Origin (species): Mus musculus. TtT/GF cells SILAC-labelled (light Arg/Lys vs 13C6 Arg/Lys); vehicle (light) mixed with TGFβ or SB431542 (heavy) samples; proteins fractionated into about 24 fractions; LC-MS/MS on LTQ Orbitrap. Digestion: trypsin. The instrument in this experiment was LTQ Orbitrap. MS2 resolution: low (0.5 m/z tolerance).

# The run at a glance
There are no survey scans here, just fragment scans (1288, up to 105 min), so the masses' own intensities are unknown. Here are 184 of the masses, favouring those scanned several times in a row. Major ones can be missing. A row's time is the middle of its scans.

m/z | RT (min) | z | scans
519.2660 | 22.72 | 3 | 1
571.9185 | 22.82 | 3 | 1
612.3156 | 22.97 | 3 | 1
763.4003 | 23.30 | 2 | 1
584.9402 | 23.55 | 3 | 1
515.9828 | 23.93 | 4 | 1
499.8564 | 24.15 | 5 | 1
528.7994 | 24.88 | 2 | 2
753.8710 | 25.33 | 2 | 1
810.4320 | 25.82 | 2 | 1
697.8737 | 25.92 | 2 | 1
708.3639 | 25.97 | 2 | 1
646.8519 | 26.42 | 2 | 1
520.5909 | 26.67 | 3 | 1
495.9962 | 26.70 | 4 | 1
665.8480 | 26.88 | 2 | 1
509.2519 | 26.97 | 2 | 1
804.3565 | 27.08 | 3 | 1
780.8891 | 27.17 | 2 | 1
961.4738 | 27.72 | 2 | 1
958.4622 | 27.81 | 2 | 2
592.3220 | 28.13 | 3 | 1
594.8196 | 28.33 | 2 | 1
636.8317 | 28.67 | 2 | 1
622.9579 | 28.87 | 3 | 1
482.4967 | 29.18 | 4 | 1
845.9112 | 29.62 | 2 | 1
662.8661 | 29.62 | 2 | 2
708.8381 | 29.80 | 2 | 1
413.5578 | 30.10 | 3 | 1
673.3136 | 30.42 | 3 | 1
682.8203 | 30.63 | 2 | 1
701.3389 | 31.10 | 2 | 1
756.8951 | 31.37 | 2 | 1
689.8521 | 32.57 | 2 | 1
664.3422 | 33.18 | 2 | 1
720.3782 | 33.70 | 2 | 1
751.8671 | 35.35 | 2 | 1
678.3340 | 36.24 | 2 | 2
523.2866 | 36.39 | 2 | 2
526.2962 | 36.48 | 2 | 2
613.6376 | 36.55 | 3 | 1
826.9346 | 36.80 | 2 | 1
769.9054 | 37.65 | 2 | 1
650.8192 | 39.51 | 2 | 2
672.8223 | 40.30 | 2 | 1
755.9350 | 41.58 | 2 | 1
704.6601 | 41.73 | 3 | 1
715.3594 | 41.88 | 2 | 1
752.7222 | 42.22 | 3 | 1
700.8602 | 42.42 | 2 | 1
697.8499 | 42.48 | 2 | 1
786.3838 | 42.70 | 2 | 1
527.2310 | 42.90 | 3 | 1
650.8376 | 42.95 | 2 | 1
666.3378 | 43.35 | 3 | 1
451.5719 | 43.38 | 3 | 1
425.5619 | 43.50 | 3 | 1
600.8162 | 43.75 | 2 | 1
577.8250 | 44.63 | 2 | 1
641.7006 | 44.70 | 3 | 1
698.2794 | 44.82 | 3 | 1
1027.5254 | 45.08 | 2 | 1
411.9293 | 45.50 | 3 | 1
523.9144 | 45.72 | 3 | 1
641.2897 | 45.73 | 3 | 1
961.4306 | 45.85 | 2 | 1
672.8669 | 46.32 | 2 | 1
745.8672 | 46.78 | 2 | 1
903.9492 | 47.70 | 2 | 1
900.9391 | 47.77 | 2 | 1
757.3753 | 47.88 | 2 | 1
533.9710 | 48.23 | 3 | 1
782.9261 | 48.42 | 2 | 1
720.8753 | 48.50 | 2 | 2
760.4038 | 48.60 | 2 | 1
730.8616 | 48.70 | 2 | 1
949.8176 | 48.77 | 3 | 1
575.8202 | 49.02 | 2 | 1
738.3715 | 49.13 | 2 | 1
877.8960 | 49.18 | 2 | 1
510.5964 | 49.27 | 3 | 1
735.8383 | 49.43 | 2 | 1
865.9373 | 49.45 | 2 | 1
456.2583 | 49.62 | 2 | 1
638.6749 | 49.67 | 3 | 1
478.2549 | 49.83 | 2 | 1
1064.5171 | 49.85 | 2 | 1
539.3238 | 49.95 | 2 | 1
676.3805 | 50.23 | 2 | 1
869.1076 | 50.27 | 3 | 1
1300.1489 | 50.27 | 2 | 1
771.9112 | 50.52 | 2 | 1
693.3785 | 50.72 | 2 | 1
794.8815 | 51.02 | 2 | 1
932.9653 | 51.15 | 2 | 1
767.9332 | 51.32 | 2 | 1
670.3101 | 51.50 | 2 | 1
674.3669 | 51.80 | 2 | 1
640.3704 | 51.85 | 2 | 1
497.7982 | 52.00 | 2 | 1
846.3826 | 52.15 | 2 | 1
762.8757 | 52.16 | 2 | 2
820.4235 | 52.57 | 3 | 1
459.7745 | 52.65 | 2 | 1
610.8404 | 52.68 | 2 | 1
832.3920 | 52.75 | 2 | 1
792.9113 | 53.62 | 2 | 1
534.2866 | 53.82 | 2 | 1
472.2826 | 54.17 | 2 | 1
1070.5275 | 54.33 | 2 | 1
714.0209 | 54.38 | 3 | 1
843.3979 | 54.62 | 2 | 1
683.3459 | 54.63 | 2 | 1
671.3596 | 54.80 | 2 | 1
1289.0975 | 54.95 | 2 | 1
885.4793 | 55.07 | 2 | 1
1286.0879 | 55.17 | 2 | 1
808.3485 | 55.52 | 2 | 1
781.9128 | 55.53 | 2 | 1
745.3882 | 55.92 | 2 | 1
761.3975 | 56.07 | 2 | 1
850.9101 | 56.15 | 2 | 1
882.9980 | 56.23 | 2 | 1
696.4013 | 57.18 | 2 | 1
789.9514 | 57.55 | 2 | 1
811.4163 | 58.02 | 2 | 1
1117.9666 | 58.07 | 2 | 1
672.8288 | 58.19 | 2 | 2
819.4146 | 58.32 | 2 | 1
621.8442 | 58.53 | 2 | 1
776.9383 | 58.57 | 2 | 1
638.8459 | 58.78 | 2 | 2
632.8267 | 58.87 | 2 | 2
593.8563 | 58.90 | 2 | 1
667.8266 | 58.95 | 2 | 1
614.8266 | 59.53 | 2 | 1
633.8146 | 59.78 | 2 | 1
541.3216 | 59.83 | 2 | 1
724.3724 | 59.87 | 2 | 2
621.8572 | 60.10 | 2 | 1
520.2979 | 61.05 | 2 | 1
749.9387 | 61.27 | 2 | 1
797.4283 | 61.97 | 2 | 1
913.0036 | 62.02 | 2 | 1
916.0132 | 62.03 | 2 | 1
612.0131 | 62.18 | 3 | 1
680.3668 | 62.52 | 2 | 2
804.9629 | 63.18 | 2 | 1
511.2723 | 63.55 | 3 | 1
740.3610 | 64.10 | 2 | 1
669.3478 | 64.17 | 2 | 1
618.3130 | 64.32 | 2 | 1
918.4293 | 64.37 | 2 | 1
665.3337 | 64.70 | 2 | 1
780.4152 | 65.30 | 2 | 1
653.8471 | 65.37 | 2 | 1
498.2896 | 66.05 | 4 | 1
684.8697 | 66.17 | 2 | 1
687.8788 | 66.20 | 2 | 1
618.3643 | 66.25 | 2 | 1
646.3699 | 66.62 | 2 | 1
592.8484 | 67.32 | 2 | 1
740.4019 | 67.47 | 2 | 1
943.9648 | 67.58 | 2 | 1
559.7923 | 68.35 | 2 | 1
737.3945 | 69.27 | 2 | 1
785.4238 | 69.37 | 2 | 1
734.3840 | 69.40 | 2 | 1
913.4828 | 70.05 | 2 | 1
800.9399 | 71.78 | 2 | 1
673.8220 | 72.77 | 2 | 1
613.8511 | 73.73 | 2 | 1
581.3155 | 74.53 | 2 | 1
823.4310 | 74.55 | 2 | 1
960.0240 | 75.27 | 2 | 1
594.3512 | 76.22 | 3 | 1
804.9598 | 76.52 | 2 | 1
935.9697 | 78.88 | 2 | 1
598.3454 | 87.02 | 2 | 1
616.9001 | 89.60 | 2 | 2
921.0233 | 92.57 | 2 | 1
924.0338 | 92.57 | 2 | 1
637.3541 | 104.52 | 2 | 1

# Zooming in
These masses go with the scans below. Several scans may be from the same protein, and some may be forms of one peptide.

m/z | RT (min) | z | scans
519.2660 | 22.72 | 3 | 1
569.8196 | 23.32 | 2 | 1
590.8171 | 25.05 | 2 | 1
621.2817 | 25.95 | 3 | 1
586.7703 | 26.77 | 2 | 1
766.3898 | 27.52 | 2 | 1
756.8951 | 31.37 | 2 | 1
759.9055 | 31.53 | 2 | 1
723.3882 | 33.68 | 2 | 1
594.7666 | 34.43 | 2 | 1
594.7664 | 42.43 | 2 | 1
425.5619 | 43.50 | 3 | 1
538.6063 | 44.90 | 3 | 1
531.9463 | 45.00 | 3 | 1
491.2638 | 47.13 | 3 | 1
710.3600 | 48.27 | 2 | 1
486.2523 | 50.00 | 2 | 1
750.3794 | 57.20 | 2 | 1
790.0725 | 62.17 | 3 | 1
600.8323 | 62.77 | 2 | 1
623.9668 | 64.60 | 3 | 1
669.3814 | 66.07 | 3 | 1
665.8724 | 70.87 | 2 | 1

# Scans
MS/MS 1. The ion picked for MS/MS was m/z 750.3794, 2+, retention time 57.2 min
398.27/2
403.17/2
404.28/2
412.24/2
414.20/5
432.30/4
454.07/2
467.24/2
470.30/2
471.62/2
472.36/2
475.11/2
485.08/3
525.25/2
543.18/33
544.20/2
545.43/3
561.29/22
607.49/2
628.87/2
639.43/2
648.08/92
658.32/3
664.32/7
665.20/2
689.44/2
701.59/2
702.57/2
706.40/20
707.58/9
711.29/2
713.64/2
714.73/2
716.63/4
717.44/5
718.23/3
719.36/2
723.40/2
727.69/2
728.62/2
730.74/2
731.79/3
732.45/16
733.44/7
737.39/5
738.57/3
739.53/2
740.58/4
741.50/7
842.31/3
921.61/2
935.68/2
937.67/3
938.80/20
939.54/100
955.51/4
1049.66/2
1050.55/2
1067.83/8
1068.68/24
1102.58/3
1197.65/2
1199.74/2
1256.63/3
Fragment assignments: y4+ at 398.27; a5+ at 404.28; b5-H2O+ at 414.20; b5+ at 432.30; y9++ at 470.30; b6-H2O+ at 543.18; b6-H2O+ iso1 at 544.20; y5+ at 545.43; b6+ at 561.29; b7+ at 658.32; b8-H2O+ at 737.39; precursor-H2O++ at 741.50; b9+ at 842.31; y9+ at 939.54; b10+ at 955.51; y10-H2O+ at 1050.55; y10+ at 1068.68; b11+ at 1102.58; y11+ at 1199.74; y12+ at 1256.63
Hits:
  ATAGMEPPSLFGSTK(+6), confident, 99%

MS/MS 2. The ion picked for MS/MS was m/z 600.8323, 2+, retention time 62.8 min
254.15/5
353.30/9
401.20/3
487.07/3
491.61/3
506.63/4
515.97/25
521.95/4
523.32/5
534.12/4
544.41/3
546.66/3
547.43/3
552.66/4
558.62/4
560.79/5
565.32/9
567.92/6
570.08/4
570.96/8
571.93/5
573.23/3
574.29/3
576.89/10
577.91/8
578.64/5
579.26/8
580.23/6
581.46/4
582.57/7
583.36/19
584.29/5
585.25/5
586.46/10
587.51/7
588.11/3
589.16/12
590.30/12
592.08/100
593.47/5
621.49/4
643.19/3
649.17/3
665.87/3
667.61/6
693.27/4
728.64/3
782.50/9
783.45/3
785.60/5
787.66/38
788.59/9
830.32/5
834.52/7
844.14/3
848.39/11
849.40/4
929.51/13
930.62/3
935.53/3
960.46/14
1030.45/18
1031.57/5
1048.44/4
Fragment assignments: b3-H2O+ at 254.15; y3+ at 353.30; b4-H2O+ at 401.20; y10++ at 515.97; y5+ at 523.32; b5+ at 534.12; precursor-H2O++ at 592.08; y8+ at 782.50; y8+ iso1 at 783.45; b9-H2O+ at 830.32; b9+ at 848.39; b9+ iso1 at 849.40; y9+ at 929.51; y9+ iso1 at 930.62; b10+ at 935.53; y10+ or b11-H2O+ at 1030.45; b11+ at 1048.44
Hits:
  GITFDSGGISIK(+6), confident, 99%

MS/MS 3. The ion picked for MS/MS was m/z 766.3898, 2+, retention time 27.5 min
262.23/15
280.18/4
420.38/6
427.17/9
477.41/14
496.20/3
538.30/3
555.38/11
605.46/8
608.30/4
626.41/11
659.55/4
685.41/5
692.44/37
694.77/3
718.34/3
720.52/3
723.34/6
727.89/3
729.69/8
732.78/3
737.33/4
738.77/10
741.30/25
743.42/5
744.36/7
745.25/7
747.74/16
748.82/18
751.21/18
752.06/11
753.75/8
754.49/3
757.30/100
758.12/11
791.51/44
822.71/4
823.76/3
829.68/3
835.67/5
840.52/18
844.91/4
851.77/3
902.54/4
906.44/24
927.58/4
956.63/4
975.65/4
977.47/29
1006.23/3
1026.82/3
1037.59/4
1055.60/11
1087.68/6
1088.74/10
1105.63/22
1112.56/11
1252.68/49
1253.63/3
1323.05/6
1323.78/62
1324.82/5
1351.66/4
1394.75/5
Fragment assignments: b3-H2O+ at 262.23; b3+ at 280.18; y4+ at 420.38; b4+ at 427.17; y5+ at 477.41; b5-NH3+ at 538.30; b5+ at 555.38; y6+ at 605.46; b6-H2O+ at 608.30; b6+ at 626.41; y7+ at 692.44; b7-H2O+ at 723.34; b7+ at 741.30; precursor-H2O++ at 757.30; y8+ at 791.51; b8+ at 840.52; y9+ at 906.44; b9+ at 927.58; y10+ at 977.47; b10-H2O+ at 1037.59; b10+ at 1055.60; y11-H2O+ at 1087.68; y11+ at 1105.63; b11+ at 1112.56; y12+ at 1252.68; y12+ iso1 at 1253.63; y13+ at 1323.78; y13+ iso1 at 1324.82; b14+ at 1351.66; y14+ at 1394.75
Hits:
  HAAFQADVSQGPAAR(+6), confident, 99%

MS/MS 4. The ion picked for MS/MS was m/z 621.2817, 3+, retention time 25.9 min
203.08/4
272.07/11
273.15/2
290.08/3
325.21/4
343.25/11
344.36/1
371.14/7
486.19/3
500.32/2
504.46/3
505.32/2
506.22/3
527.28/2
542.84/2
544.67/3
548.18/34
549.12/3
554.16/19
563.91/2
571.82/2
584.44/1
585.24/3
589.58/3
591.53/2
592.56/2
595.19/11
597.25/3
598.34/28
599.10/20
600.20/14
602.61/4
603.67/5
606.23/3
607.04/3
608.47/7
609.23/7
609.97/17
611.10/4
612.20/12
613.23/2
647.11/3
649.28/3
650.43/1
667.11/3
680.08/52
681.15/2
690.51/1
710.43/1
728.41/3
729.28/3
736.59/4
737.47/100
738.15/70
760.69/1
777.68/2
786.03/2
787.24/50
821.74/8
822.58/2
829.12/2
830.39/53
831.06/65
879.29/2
Fragment assignments: b2+ at 203.08; b3-H2O+ at 272.07; b3+ at 290.08; b4-H2O+ at 371.14; y13+++ at 554.16; y9++ at 598.34; y4+ at 609.23; b6-H2O+ at 649.28; b6-H2O+ iso1 at 650.43; b6+ at 667.11; y10++ at 680.08; y11++ at 737.47; y12++ at 787.24; y13-H2O++ or y13-NH3++ at 821.74; y13++ at 830.39
Hits:
  SDSVDYGQTHYYHQR(+6), confident, 99%

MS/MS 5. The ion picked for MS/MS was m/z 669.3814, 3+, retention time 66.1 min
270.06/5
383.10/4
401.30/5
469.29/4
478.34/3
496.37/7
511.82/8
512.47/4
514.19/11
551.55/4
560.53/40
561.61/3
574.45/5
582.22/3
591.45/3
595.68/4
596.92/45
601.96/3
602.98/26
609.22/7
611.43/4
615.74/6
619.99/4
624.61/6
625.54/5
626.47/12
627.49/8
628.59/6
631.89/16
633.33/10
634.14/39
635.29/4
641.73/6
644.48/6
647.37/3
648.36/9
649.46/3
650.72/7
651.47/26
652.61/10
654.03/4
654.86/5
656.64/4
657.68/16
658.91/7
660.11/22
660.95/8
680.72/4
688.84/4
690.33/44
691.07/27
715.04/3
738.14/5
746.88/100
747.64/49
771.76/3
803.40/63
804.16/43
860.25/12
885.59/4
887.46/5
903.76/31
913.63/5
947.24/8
Fragment assignments: b4+ at 401.30; y8++ at 511.82; b5+ at 514.19; y9++ at 560.53; y15+++ at 602.98; y16+++ at 631.89; y10++ at 634.14; y11++ at 690.33; y12++ at 746.88; y13++ at 803.40; y14++ at 860.25; y7+ at 885.59; b8+ at 887.46; y15++ at 903.76; b16++ at 913.63; y16++ at 947.24
Hits:
  LSSLIILM(ox)PHHVEPLER(+6), confident, 99%

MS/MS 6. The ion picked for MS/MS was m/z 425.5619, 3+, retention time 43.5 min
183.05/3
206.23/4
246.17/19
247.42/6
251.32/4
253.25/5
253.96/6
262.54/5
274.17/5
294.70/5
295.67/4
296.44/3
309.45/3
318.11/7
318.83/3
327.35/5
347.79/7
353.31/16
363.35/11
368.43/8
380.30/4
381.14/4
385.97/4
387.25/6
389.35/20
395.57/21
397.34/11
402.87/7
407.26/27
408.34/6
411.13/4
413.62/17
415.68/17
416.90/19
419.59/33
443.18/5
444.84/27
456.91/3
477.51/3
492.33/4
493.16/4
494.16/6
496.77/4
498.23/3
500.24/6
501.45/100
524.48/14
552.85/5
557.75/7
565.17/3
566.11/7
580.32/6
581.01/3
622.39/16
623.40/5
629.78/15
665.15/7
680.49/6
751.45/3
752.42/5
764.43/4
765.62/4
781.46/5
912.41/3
Fragment assignments: a2+ at 246.17; b2+ at 274.17; b5++ at 327.35; y3+ at 363.35; b3+ at 387.25; precursor-H2O+++ at 419.59; y8++ at 444.84; y9++ at 501.45; b4+ at 524.48; y6+ at 622.39; y6+ iso1 at 623.40; y7+ at 751.45; b7+ at 781.46; b8+ at 912.41
Hits:
  C(cam)LIHEGAMPIK(+6), confident, 99%

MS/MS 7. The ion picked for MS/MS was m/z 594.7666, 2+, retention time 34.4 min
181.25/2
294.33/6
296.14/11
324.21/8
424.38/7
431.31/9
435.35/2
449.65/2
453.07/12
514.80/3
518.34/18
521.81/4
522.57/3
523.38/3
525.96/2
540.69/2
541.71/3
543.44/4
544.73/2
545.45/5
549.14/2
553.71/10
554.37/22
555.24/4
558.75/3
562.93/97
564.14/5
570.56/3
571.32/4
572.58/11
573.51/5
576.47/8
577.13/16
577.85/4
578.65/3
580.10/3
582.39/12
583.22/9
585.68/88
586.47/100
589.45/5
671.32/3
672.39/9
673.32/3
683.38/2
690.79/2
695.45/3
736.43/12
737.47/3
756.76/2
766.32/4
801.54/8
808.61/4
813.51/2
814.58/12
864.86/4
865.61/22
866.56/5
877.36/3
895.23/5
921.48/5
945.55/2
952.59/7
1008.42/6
Fragment assignments: y1+ at 181.25; y2+ at 294.33; a2+ at 296.14; b2+ at 324.21; y3+ at 431.31; b3+ at 453.07; y8++ at 514.80; y4+ at 518.34; y5-H2O+ at 571.32; precursor-H2O++ at 585.68; y5+ at 589.45; b5+ at 671.32; y6+ at 736.43; y6+ iso1 at 737.47; y7+ at 865.61; y7+ iso1 at 866.56; b7-H2O+ at 877.36; b8+ at 1008.42
Hits:
  C(cam)YEM(ox)ASHLR(+6), confident, 99%

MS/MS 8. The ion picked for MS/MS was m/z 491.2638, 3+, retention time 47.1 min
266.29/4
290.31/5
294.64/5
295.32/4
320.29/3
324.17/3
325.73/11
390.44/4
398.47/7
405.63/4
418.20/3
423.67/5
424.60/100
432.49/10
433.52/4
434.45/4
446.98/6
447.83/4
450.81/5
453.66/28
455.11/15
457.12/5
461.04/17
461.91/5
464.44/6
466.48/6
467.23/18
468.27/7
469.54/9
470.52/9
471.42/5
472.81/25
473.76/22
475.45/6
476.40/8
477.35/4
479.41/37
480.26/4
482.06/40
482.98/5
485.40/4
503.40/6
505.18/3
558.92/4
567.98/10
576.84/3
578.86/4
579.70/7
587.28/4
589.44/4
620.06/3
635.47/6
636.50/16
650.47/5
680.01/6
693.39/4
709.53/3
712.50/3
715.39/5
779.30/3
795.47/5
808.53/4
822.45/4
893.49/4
Fragment assignments: y2+ at 295.32; y5++ at 325.73; y10+++ at 424.60; y3+ at 432.49; b4+ at 467.23; b4+ iso1 at 468.27; y9++ at 567.98; y10++ at 636.50; y5+ at 650.47
Hits:
  LSHELLEAFHNR(+6), confident, 99%

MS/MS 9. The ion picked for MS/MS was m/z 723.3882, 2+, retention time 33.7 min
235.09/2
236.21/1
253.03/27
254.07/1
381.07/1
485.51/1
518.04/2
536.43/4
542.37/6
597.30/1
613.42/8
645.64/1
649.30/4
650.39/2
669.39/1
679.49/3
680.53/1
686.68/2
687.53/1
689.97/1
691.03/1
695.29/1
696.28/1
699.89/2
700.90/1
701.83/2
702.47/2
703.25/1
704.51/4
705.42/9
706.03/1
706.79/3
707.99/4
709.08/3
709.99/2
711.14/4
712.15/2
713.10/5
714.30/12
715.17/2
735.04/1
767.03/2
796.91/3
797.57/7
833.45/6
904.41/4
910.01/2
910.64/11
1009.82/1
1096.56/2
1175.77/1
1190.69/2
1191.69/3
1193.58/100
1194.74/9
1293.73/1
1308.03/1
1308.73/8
Fragment assignments: b2-H2O+ at 235.09; b2+ at 253.03; b5+ at 536.43; y6+ at 542.37; y7+ at 613.42; b6+ at 649.30; b6+ iso1 at 650.39; b7-H2O+ at 702.47; precursor-H2O++ at 714.30; y9+ at 797.57; b8+ at 833.45; b9+ at 904.41; y10+ at 910.64; y13+ at 1193.58; y13+ iso1 at 1194.74; y14+ at 1308.73
Hits:
  HDPSVIAIAGSSSAK(+6), confident, 99%

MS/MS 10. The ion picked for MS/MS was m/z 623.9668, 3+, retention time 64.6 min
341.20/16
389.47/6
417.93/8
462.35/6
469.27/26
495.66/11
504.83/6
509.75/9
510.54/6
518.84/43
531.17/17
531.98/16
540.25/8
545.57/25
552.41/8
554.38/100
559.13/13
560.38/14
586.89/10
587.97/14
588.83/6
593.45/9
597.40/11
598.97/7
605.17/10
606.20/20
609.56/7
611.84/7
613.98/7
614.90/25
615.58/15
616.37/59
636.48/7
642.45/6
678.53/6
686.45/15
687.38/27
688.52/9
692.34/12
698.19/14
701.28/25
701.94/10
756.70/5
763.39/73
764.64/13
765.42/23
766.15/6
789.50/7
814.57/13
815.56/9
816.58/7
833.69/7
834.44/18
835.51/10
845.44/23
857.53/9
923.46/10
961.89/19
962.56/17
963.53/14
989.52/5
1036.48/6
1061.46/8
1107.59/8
Fragment assignments: y2+ at 341.20; y6++ at 417.93; b9++ at 462.35; y3+ at 469.27; b10-H2O++ at 509.75; b10++ at 518.84; b11++ at 554.38; y10++ at 586.89; b5+ at 597.40; y4+ at 616.37; b13-H2O++ at 692.34; b6+ at 698.19; b13++ at 701.28; y5+ at 763.39; b14++ at 765.42; y6+ at 834.44; y6+ iso1 at 835.51; b15++ at 845.44; b9+ at 923.46; b10+ at 1036.48; b11+ at 1107.59
Hits:
  HQEAMTPAGLAFFQC(cam)R(+6), confident, 99%

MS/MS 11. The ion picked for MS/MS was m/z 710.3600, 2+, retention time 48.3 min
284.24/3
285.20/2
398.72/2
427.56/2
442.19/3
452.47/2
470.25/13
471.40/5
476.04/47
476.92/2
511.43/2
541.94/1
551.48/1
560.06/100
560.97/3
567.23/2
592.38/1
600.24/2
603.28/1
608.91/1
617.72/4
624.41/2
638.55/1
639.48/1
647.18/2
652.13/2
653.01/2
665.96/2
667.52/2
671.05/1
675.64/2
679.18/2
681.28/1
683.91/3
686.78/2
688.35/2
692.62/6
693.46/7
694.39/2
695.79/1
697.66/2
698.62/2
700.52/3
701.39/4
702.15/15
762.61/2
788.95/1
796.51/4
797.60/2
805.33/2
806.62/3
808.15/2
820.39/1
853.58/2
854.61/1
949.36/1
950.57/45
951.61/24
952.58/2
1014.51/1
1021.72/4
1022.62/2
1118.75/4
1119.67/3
Fragment assignments: b2-H2O+ at 284.24; a4+ at 442.19; b4+ at 470.25; b4+ iso1 at 471.40; y8++ at 476.04; y9++ at 511.43; y10++ at 560.06; b5+ at 567.23; a7+ at 693.46; precursor-H2O++ at 701.39; precursor-NH3++ at 702.15; y6+ at 796.51; y6+ iso1 at 797.60; y8+ at 950.57; y8+ iso1 at 951.61; y9+ at 1021.72; y9+ iso1 at 1022.62; y10+ at 1118.75; y10+ iso1 at 1119.67
Hits:
  WDPAPGPVQQYR(+6), confident, 99%

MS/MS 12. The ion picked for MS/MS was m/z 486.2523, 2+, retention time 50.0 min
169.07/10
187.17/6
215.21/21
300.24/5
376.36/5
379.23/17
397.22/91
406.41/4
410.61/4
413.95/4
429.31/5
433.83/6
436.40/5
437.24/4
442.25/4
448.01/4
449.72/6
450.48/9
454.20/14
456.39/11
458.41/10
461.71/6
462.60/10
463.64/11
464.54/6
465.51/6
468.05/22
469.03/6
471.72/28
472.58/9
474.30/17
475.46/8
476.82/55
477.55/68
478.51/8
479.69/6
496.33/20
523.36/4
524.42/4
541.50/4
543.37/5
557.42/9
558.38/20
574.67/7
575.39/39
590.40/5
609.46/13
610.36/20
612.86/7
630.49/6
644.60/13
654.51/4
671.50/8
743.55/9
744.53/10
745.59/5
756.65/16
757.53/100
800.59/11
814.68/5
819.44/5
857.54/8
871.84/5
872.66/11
Fragment assignments: a2+ at 187.17; b2+ at 215.21; y2+ at 300.24; y3-H2O+ or y6++ at 379.23; y3+ at 397.22; b4-H2O+ at 458.41; precursor-H2O++ at 477.55; y4+ at 496.33; b5-H2O+ at 557.42; b5-NH3+ at 558.38; b5+ at 575.39; y5+ at 610.36; b6-H2O+ at 654.51; y6+ at 757.53; b7+ at 819.44; y7+ at 872.66
Hits:
  VDFNVPM(ox)K(+6), confident, 99%

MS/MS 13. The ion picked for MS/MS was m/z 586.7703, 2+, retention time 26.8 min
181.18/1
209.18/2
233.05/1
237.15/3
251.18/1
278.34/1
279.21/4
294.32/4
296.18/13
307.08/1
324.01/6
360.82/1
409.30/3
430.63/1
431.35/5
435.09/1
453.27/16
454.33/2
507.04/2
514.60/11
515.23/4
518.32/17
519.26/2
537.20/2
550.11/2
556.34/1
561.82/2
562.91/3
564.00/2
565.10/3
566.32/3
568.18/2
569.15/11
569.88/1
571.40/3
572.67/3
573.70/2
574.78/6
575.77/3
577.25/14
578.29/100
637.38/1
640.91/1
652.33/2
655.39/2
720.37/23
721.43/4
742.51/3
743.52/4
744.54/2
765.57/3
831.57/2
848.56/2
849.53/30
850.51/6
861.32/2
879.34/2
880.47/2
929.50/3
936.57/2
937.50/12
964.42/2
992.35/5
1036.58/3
Relative to scan 7, the neutral mass is about 15.99 Da lighter. Shared peaks include that scan's b2+, b3+, y2+, y3+ and y4+. Shifted by that mass: scan 7's b5+ to 655.39, b8+ to 992.35, y6+ to 720.37, y7+ to 849.53.
Fragment assignments: y2+ at 294.32; a2+ at 296.18; b2+ at 324.01; y3+ at 431.35; b3+ at 453.27; b3+ iso1 at 454.33; y4+ at 518.32; y4+ iso1 at 519.26; y5-H2O+ at 571.40; b5+ at 655.39; y6+ at 720.37; y6+ iso1 at 721.43; y7-H2O+ at 831.57; y7+ at 849.53; y7+ iso1 at 850.51; b7+ at 879.34; b7+ iso1 at 880.47; b8+ at 992.35
Hits:
  C(cam)YEMASHLR(+6), confident, 99%

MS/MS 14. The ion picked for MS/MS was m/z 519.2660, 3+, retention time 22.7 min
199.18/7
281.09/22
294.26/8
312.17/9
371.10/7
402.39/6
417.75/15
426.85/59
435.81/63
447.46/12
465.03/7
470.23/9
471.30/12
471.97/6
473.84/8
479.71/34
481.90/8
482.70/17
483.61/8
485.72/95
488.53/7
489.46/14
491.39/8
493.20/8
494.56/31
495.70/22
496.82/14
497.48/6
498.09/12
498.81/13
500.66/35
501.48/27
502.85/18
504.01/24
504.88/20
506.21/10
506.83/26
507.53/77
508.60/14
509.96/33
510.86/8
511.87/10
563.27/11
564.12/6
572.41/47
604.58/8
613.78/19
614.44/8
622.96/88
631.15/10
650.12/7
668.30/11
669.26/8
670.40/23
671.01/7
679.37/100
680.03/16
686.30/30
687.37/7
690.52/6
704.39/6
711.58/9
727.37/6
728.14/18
Fragment assignments: b2+ at 199.18; b3-H2O+ at 294.26; b3+ at 312.17; y7++ at 435.81; y13+++ at 485.72; y8++ at 493.20; y10++ at 572.41; y11++ at 622.96; y12++ at 679.37; b7+ at 686.30; b7+ iso1 at 687.37; y13++ at 728.14
Hits:
  TPLTSADEHNIHSK(+6), confident, 99%

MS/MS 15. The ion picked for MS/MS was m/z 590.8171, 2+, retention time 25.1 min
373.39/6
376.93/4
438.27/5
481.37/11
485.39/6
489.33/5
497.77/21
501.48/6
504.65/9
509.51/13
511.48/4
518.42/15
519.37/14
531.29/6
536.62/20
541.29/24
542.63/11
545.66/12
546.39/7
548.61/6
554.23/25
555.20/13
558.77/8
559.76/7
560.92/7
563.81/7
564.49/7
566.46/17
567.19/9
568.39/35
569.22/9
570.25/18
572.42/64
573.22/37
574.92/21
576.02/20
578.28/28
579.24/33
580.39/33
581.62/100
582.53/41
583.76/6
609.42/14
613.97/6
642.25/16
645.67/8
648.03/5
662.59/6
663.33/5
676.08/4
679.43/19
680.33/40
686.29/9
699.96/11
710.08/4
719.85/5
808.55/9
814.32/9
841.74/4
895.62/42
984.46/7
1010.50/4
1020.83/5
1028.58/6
Fragment assignments: b4+ at 373.39; y4+ at 481.37; y9++ at 497.77; b5+ at 501.48; b6-H2O+ at 554.23; b6+ at 572.42; precursor-H2O++ at 581.62; y5+ at 609.42; y6-H2O+ at 662.59; y6+ at 680.33; y7+ at 808.55; b8+ at 814.32; y8+ at 895.62; b10-H2O+ at 1010.50; b10+ at 1028.58
Hits:
  GEVSQAQNTLK(+6), confident, 99%

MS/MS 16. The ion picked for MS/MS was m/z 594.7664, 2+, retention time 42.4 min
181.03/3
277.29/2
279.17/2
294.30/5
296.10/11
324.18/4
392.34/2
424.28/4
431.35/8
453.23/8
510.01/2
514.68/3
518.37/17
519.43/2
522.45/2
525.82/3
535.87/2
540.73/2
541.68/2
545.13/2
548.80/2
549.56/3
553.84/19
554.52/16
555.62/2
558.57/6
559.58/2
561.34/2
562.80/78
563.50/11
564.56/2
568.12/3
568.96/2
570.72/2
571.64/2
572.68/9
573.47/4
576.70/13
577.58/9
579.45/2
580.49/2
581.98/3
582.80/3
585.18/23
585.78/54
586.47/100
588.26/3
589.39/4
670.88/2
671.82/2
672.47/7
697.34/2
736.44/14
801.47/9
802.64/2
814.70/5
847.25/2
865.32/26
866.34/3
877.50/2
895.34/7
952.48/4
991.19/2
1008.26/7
The same precursor as scan 7, but 8 min later. Shared peaks include that scan's b2+, b3+, y2+, y3+, y4+, y5+, y6+ and y7+.
Fragment assignments: y2+ at 294.30; a2+ at 296.10; b2+ at 324.18; y3+ at 431.35; b3+ at 453.23; y4+ at 518.37; y4+ iso1 at 519.43; precursor-H2O++ at 585.78; y5+ at 589.39; y6+ at 736.44; y7+ at 865.32; y7+ iso1 at 866.34; b7+ at 895.34
Hits:
  C(cam)YEM(ox)ASHLR(+6), confident, 99%

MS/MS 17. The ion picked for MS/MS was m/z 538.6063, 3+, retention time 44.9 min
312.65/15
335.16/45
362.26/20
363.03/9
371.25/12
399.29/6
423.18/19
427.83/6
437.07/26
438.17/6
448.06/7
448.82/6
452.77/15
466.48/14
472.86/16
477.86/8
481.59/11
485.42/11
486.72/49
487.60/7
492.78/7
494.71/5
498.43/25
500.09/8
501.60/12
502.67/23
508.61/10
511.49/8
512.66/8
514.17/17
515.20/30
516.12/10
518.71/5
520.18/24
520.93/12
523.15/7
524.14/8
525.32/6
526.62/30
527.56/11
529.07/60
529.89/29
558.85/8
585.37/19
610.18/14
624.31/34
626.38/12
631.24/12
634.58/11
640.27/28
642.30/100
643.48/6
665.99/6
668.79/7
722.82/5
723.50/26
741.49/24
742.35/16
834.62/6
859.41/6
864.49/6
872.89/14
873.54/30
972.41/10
Fragment assignments: y3+ at 335.16; y7++ at 371.25; y8++ or b7++ at 437.07; b8-H2O++ at 477.86; b8++ at 486.72; y4+ at 498.43; b9++ at 515.20; b10++ at 558.85; y5+ at 585.37; y11++ at 626.38; b11++ at 640.27; y6+ at 642.30; y6+ iso1 at 643.48; b12++ at 668.79; y7+ at 741.49; b7+ at 873.54; b8+ at 972.41
Hits:
  IDK(+6)TDYMVGSYGPR(+6), confident, 99%

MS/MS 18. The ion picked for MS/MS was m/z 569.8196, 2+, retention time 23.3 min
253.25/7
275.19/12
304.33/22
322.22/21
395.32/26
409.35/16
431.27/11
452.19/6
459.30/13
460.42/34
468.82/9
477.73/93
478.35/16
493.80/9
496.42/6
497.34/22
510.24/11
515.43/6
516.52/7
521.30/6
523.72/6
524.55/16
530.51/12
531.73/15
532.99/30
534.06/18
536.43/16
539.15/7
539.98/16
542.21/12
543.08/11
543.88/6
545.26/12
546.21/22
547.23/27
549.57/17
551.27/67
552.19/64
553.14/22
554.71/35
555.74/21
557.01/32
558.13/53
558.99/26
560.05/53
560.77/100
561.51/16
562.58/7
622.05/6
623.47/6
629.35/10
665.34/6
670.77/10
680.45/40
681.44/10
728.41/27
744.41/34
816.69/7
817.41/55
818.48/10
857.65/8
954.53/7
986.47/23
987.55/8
Fragment assignments: b3+ at 322.22; y3+ at 395.32; y7++ at 409.35; a4+ at 431.27; b4+ at 459.30; y8++ at 477.73; y4+ at 510.24; precursor-H2O++ at 560.77; y5+ at 623.47; b6+ at 629.35; y6+ at 680.45; y6+ iso1 at 681.44; b7+ at 744.41; y7+ at 817.41; y7+ iso1 at 818.48; b8+ at 857.65; y8+ at 954.53; b9+ at 986.47; b9+ iso1 at 987.55
Hits:
  ALHHGIDLEK(+6), confident, 99%

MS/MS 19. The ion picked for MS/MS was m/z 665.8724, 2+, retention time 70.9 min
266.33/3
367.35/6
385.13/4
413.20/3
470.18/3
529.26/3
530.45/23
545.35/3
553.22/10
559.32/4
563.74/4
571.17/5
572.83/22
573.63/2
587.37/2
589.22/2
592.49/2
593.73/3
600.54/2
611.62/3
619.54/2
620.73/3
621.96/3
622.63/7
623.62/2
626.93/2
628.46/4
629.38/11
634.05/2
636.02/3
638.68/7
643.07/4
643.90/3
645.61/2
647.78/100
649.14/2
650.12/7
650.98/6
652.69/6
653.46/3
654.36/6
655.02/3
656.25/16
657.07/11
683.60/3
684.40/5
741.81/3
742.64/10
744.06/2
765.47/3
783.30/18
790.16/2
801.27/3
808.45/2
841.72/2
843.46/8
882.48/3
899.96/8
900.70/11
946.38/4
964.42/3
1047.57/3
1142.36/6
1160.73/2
Fragment assignments: y3+ at 367.35; b4-H2O+ at 413.20; b5-H2O+ at 470.18; y4+ at 530.45; y10++ at 572.83; b6+ at 589.22; y5+ at 629.38; b7-H2O+ at 684.40; y6+ at 742.64; b8-H2O+ at 783.30; y8+ at 900.70; b9+ at 964.42; b11-H2O+ at 1160.73
Hits:
  EGPFGTLVYTIK(+6), confident, 99%

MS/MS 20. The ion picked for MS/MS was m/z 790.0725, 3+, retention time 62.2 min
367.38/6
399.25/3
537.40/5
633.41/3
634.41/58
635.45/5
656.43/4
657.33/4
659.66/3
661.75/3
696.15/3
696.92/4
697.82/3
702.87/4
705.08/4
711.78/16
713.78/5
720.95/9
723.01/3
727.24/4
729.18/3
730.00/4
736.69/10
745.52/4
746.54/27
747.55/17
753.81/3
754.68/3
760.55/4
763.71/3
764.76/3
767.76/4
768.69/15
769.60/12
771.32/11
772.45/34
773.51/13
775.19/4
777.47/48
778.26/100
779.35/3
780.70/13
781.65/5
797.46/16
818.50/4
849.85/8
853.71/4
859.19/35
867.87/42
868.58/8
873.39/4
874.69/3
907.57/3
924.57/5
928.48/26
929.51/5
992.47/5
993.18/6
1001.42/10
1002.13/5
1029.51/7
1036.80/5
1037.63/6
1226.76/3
Fragment assignments: y3+ at 367.38; y7++ at 399.25; y5+ at 537.40; y6+ at 634.41; y6+ iso1 at 635.45; b14++ at 720.95; y14++ at 723.01; y15++ at 772.45; b15-H2O++ at 777.47; y7+ at 797.46; b16-H2O++ at 859.19; b16++ at 867.87; b8+ at 924.57; y8+ at 928.48; y8+ iso1 at 929.51; b19++ at 1001.42; y9+ at 1029.51; b9+ at 1037.63
Hits:
  K(+6)DLYANNVLSGGTTMYPGIADR(+6), confident, 99%

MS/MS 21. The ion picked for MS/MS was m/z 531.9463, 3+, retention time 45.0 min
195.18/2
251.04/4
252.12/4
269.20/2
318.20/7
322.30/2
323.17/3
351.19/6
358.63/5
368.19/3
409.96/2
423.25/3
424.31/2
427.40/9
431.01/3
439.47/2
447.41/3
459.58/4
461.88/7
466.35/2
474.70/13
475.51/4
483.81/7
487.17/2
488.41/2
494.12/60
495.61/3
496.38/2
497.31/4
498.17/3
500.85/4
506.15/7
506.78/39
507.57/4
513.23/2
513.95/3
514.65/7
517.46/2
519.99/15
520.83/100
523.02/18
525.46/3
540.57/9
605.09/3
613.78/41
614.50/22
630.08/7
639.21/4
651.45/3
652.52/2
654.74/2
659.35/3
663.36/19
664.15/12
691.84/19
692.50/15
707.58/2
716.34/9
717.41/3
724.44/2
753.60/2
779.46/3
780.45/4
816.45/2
Fragment assignments: b3+ at 269.20; y2+ at 318.20; b4-NH3+ at 351.19; b4+ at 368.19; y7++ at 427.40; y8-H2O++ at 474.70; y8++ at 483.81; y13+++ at 494.12; y9++ at 540.57; y10++ at 613.78; y5+ at 659.35; y11++ at 663.36; y12++ at 691.84; y6+ at 716.34; y6+ iso1 at 717.41
Hits:
  NPGVFLIHGPDEHR(+6), confident, 99%

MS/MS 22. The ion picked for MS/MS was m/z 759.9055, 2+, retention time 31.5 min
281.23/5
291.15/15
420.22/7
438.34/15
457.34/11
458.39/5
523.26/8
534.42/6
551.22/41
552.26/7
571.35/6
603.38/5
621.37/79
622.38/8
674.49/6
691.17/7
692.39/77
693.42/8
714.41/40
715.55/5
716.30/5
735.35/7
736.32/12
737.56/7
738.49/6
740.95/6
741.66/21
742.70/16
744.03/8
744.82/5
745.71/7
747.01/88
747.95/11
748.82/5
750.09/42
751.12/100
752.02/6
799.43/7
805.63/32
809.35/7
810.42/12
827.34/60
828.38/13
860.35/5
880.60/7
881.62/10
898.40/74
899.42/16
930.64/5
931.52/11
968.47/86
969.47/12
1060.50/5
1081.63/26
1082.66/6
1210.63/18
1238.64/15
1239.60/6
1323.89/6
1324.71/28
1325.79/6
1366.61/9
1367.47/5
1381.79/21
Fragment assignments: b3-H2O+ at 291.15; b4+ at 438.34; a5+ at 523.26; b5+ at 551.22; b5+ iso1 at 552.26; y6-H2O+ at 603.38; y6+ at 621.37; y6+ iso1 at 622.38; y7-H2O+ at 674.49; y7+ at 692.39; y7+ iso1 at 693.42; b6+ at 714.41; b6+ iso1 at 715.55; precursor-H2O++ at 751.12; a7+ at 799.43; y8+ at 805.63; b7-H2O+ at 809.35; b7-NH3+ at 810.42; b7+ at 827.34; b7+ iso1 at 828.38; b8+ at 898.40; b8+ iso1 at 899.42; y9+ at 968.47; y9+ iso1 at 969.47; y10+ at 1081.63; y11+ at 1210.63; b12+ at 1238.64; b12+ iso1 at 1239.60; y12+ at 1324.71; y12+ iso1 at 1325.79; b13+ at 1366.61; b13+ iso1 at 1367.47; y13+ at 1381.79
Hits:
  HGNEIYIAPSGVQK(+6), confident, 99%

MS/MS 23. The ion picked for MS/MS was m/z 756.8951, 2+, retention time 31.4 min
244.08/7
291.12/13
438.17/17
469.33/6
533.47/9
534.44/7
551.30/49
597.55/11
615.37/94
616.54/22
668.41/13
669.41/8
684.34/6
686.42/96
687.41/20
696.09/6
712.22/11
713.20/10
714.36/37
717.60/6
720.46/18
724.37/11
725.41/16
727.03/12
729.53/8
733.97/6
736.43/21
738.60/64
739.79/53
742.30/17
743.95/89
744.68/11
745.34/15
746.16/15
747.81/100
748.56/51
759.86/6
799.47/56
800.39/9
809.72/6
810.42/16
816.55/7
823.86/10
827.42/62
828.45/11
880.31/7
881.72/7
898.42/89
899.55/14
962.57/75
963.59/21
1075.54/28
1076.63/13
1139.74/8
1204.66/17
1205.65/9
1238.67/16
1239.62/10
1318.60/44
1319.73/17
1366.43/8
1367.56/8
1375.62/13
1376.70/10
Against scan 22, this peptide measures about 6.02 Da lighter. The peaks in common include scan 22's b4+, b5+, b6+, b7+, b8+ and b12+. Moved by the same mass: that scan's y6+ to 615.37, y7+ to 686.42, y8+ to 799.47, y9+ to 962.57, y10+ to 1075.54.
Fragment assignments: b3-H2O+ at 291.12; b4+ at 438.17; b5+ at 551.30; y6+ at 615.37; y6+ iso1 at 616.54; y7-H2O+ at 668.41; y7+ at 686.42; y7+ iso1 at 687.41; b6+ at 714.36; precursor-H2O++ at 747.81; y8+ at 799.47; y8+ iso1 at 800.39; b7-NH3+ at 810.42; b7+ at 827.42; b7+ iso1 at 828.45; b8-H2O+ at 880.31; b8+ at 898.42; b8+ iso1 at 899.55; y9+ at 962.57; y9+ iso1 at 963.59; y10+ at 1075.54; y10+ iso1 at 1076.63; b11+ at 1139.74; y11+ at 1204.66; y11+ iso1 at 1205.65; b12+ at 1238.67; b12+ iso1 at 1239.62; y12+ at 1318.60; y12+ iso1 at 1319.73; y13+ at 1375.62; y13+ iso1 at 1376.70
Hits:
  HGNEIYIAPSGVQK, confident, 99%

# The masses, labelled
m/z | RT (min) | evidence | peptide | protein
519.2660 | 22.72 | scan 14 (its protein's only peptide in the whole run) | TPLTSADEHNIHSK(+6) | Cep170 (rests on one peptide)
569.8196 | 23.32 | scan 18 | ALHHGIDLEK(+6) | Dars1
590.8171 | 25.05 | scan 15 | GEVSQAQNTLK(+6) | Eea1
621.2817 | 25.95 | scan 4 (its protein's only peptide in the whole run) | SDSVDYGQTHYYHQR(+6) | Samd4a (rests on one peptide)
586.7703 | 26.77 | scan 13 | C(cam)YEMASHLR(+6) | Pfn1
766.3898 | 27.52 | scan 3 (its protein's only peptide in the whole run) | HAAFQADVSQGPAAR(+6) | Hsd17b8 (rests on one peptide)
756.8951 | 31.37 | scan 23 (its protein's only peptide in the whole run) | HGNEIYIAPSGVQK | Apip (rests on one peptide)
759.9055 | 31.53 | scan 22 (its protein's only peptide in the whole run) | HGNEIYIAPSGVQK(+6) | Apip (rests on one peptide)
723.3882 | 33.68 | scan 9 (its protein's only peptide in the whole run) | HDPSVIAIAGSSSAK(+6) | Nup160 (rests on one peptide)
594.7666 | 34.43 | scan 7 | C(cam)YEM(ox)ASHLR(+6) | Pfn1
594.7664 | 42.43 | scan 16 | C(cam)YEM(ox)ASHLR(+6) | Pfn1
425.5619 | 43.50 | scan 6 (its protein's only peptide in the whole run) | C(cam)LIHEGAMPIK(+6) | Hspg2 (rests on one peptide)
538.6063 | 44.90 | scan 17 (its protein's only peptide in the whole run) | IDK(+6)TDYMVGSYGPR(+6) | Arhgdia (rests on one peptide)
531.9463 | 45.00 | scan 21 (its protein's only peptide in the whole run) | NPGVFLIHGPDEHR(+6) | Man1a2 (rests on one peptide)
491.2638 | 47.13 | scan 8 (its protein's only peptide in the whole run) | LSHELLEAFHNR(+6) | Mrps7 (rests on one peptide)
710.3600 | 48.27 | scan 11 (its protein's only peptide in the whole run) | WDPAPGPVQQYR(+6) | Col12a1 (rests on one peptide)
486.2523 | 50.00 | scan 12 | VDFNVPM(ox)K(+6) | Pgk1 (or a close relative)
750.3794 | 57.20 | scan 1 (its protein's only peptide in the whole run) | ATAGMEPPSLFGSTK(+6) | Nup50 (rests on one peptide)
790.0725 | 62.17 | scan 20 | K(+6)DLYANNVLSGGTTMYPGIADR(+6) | Acta2 (or a close relative)
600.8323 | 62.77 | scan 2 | GITFDSGGISIK(+6) | Lap3
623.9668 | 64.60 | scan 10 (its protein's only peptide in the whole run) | HQEAMTPAGLAFFQC(cam)R(+6) | Mrpl38 (rests on one peptide)
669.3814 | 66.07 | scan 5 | LSSLIILM(ox)PHHVEPLER(+6) | Serpinh1
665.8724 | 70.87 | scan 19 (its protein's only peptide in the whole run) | EGPFGTLVYTIK(+6) | Timp3 (rests on one peptide)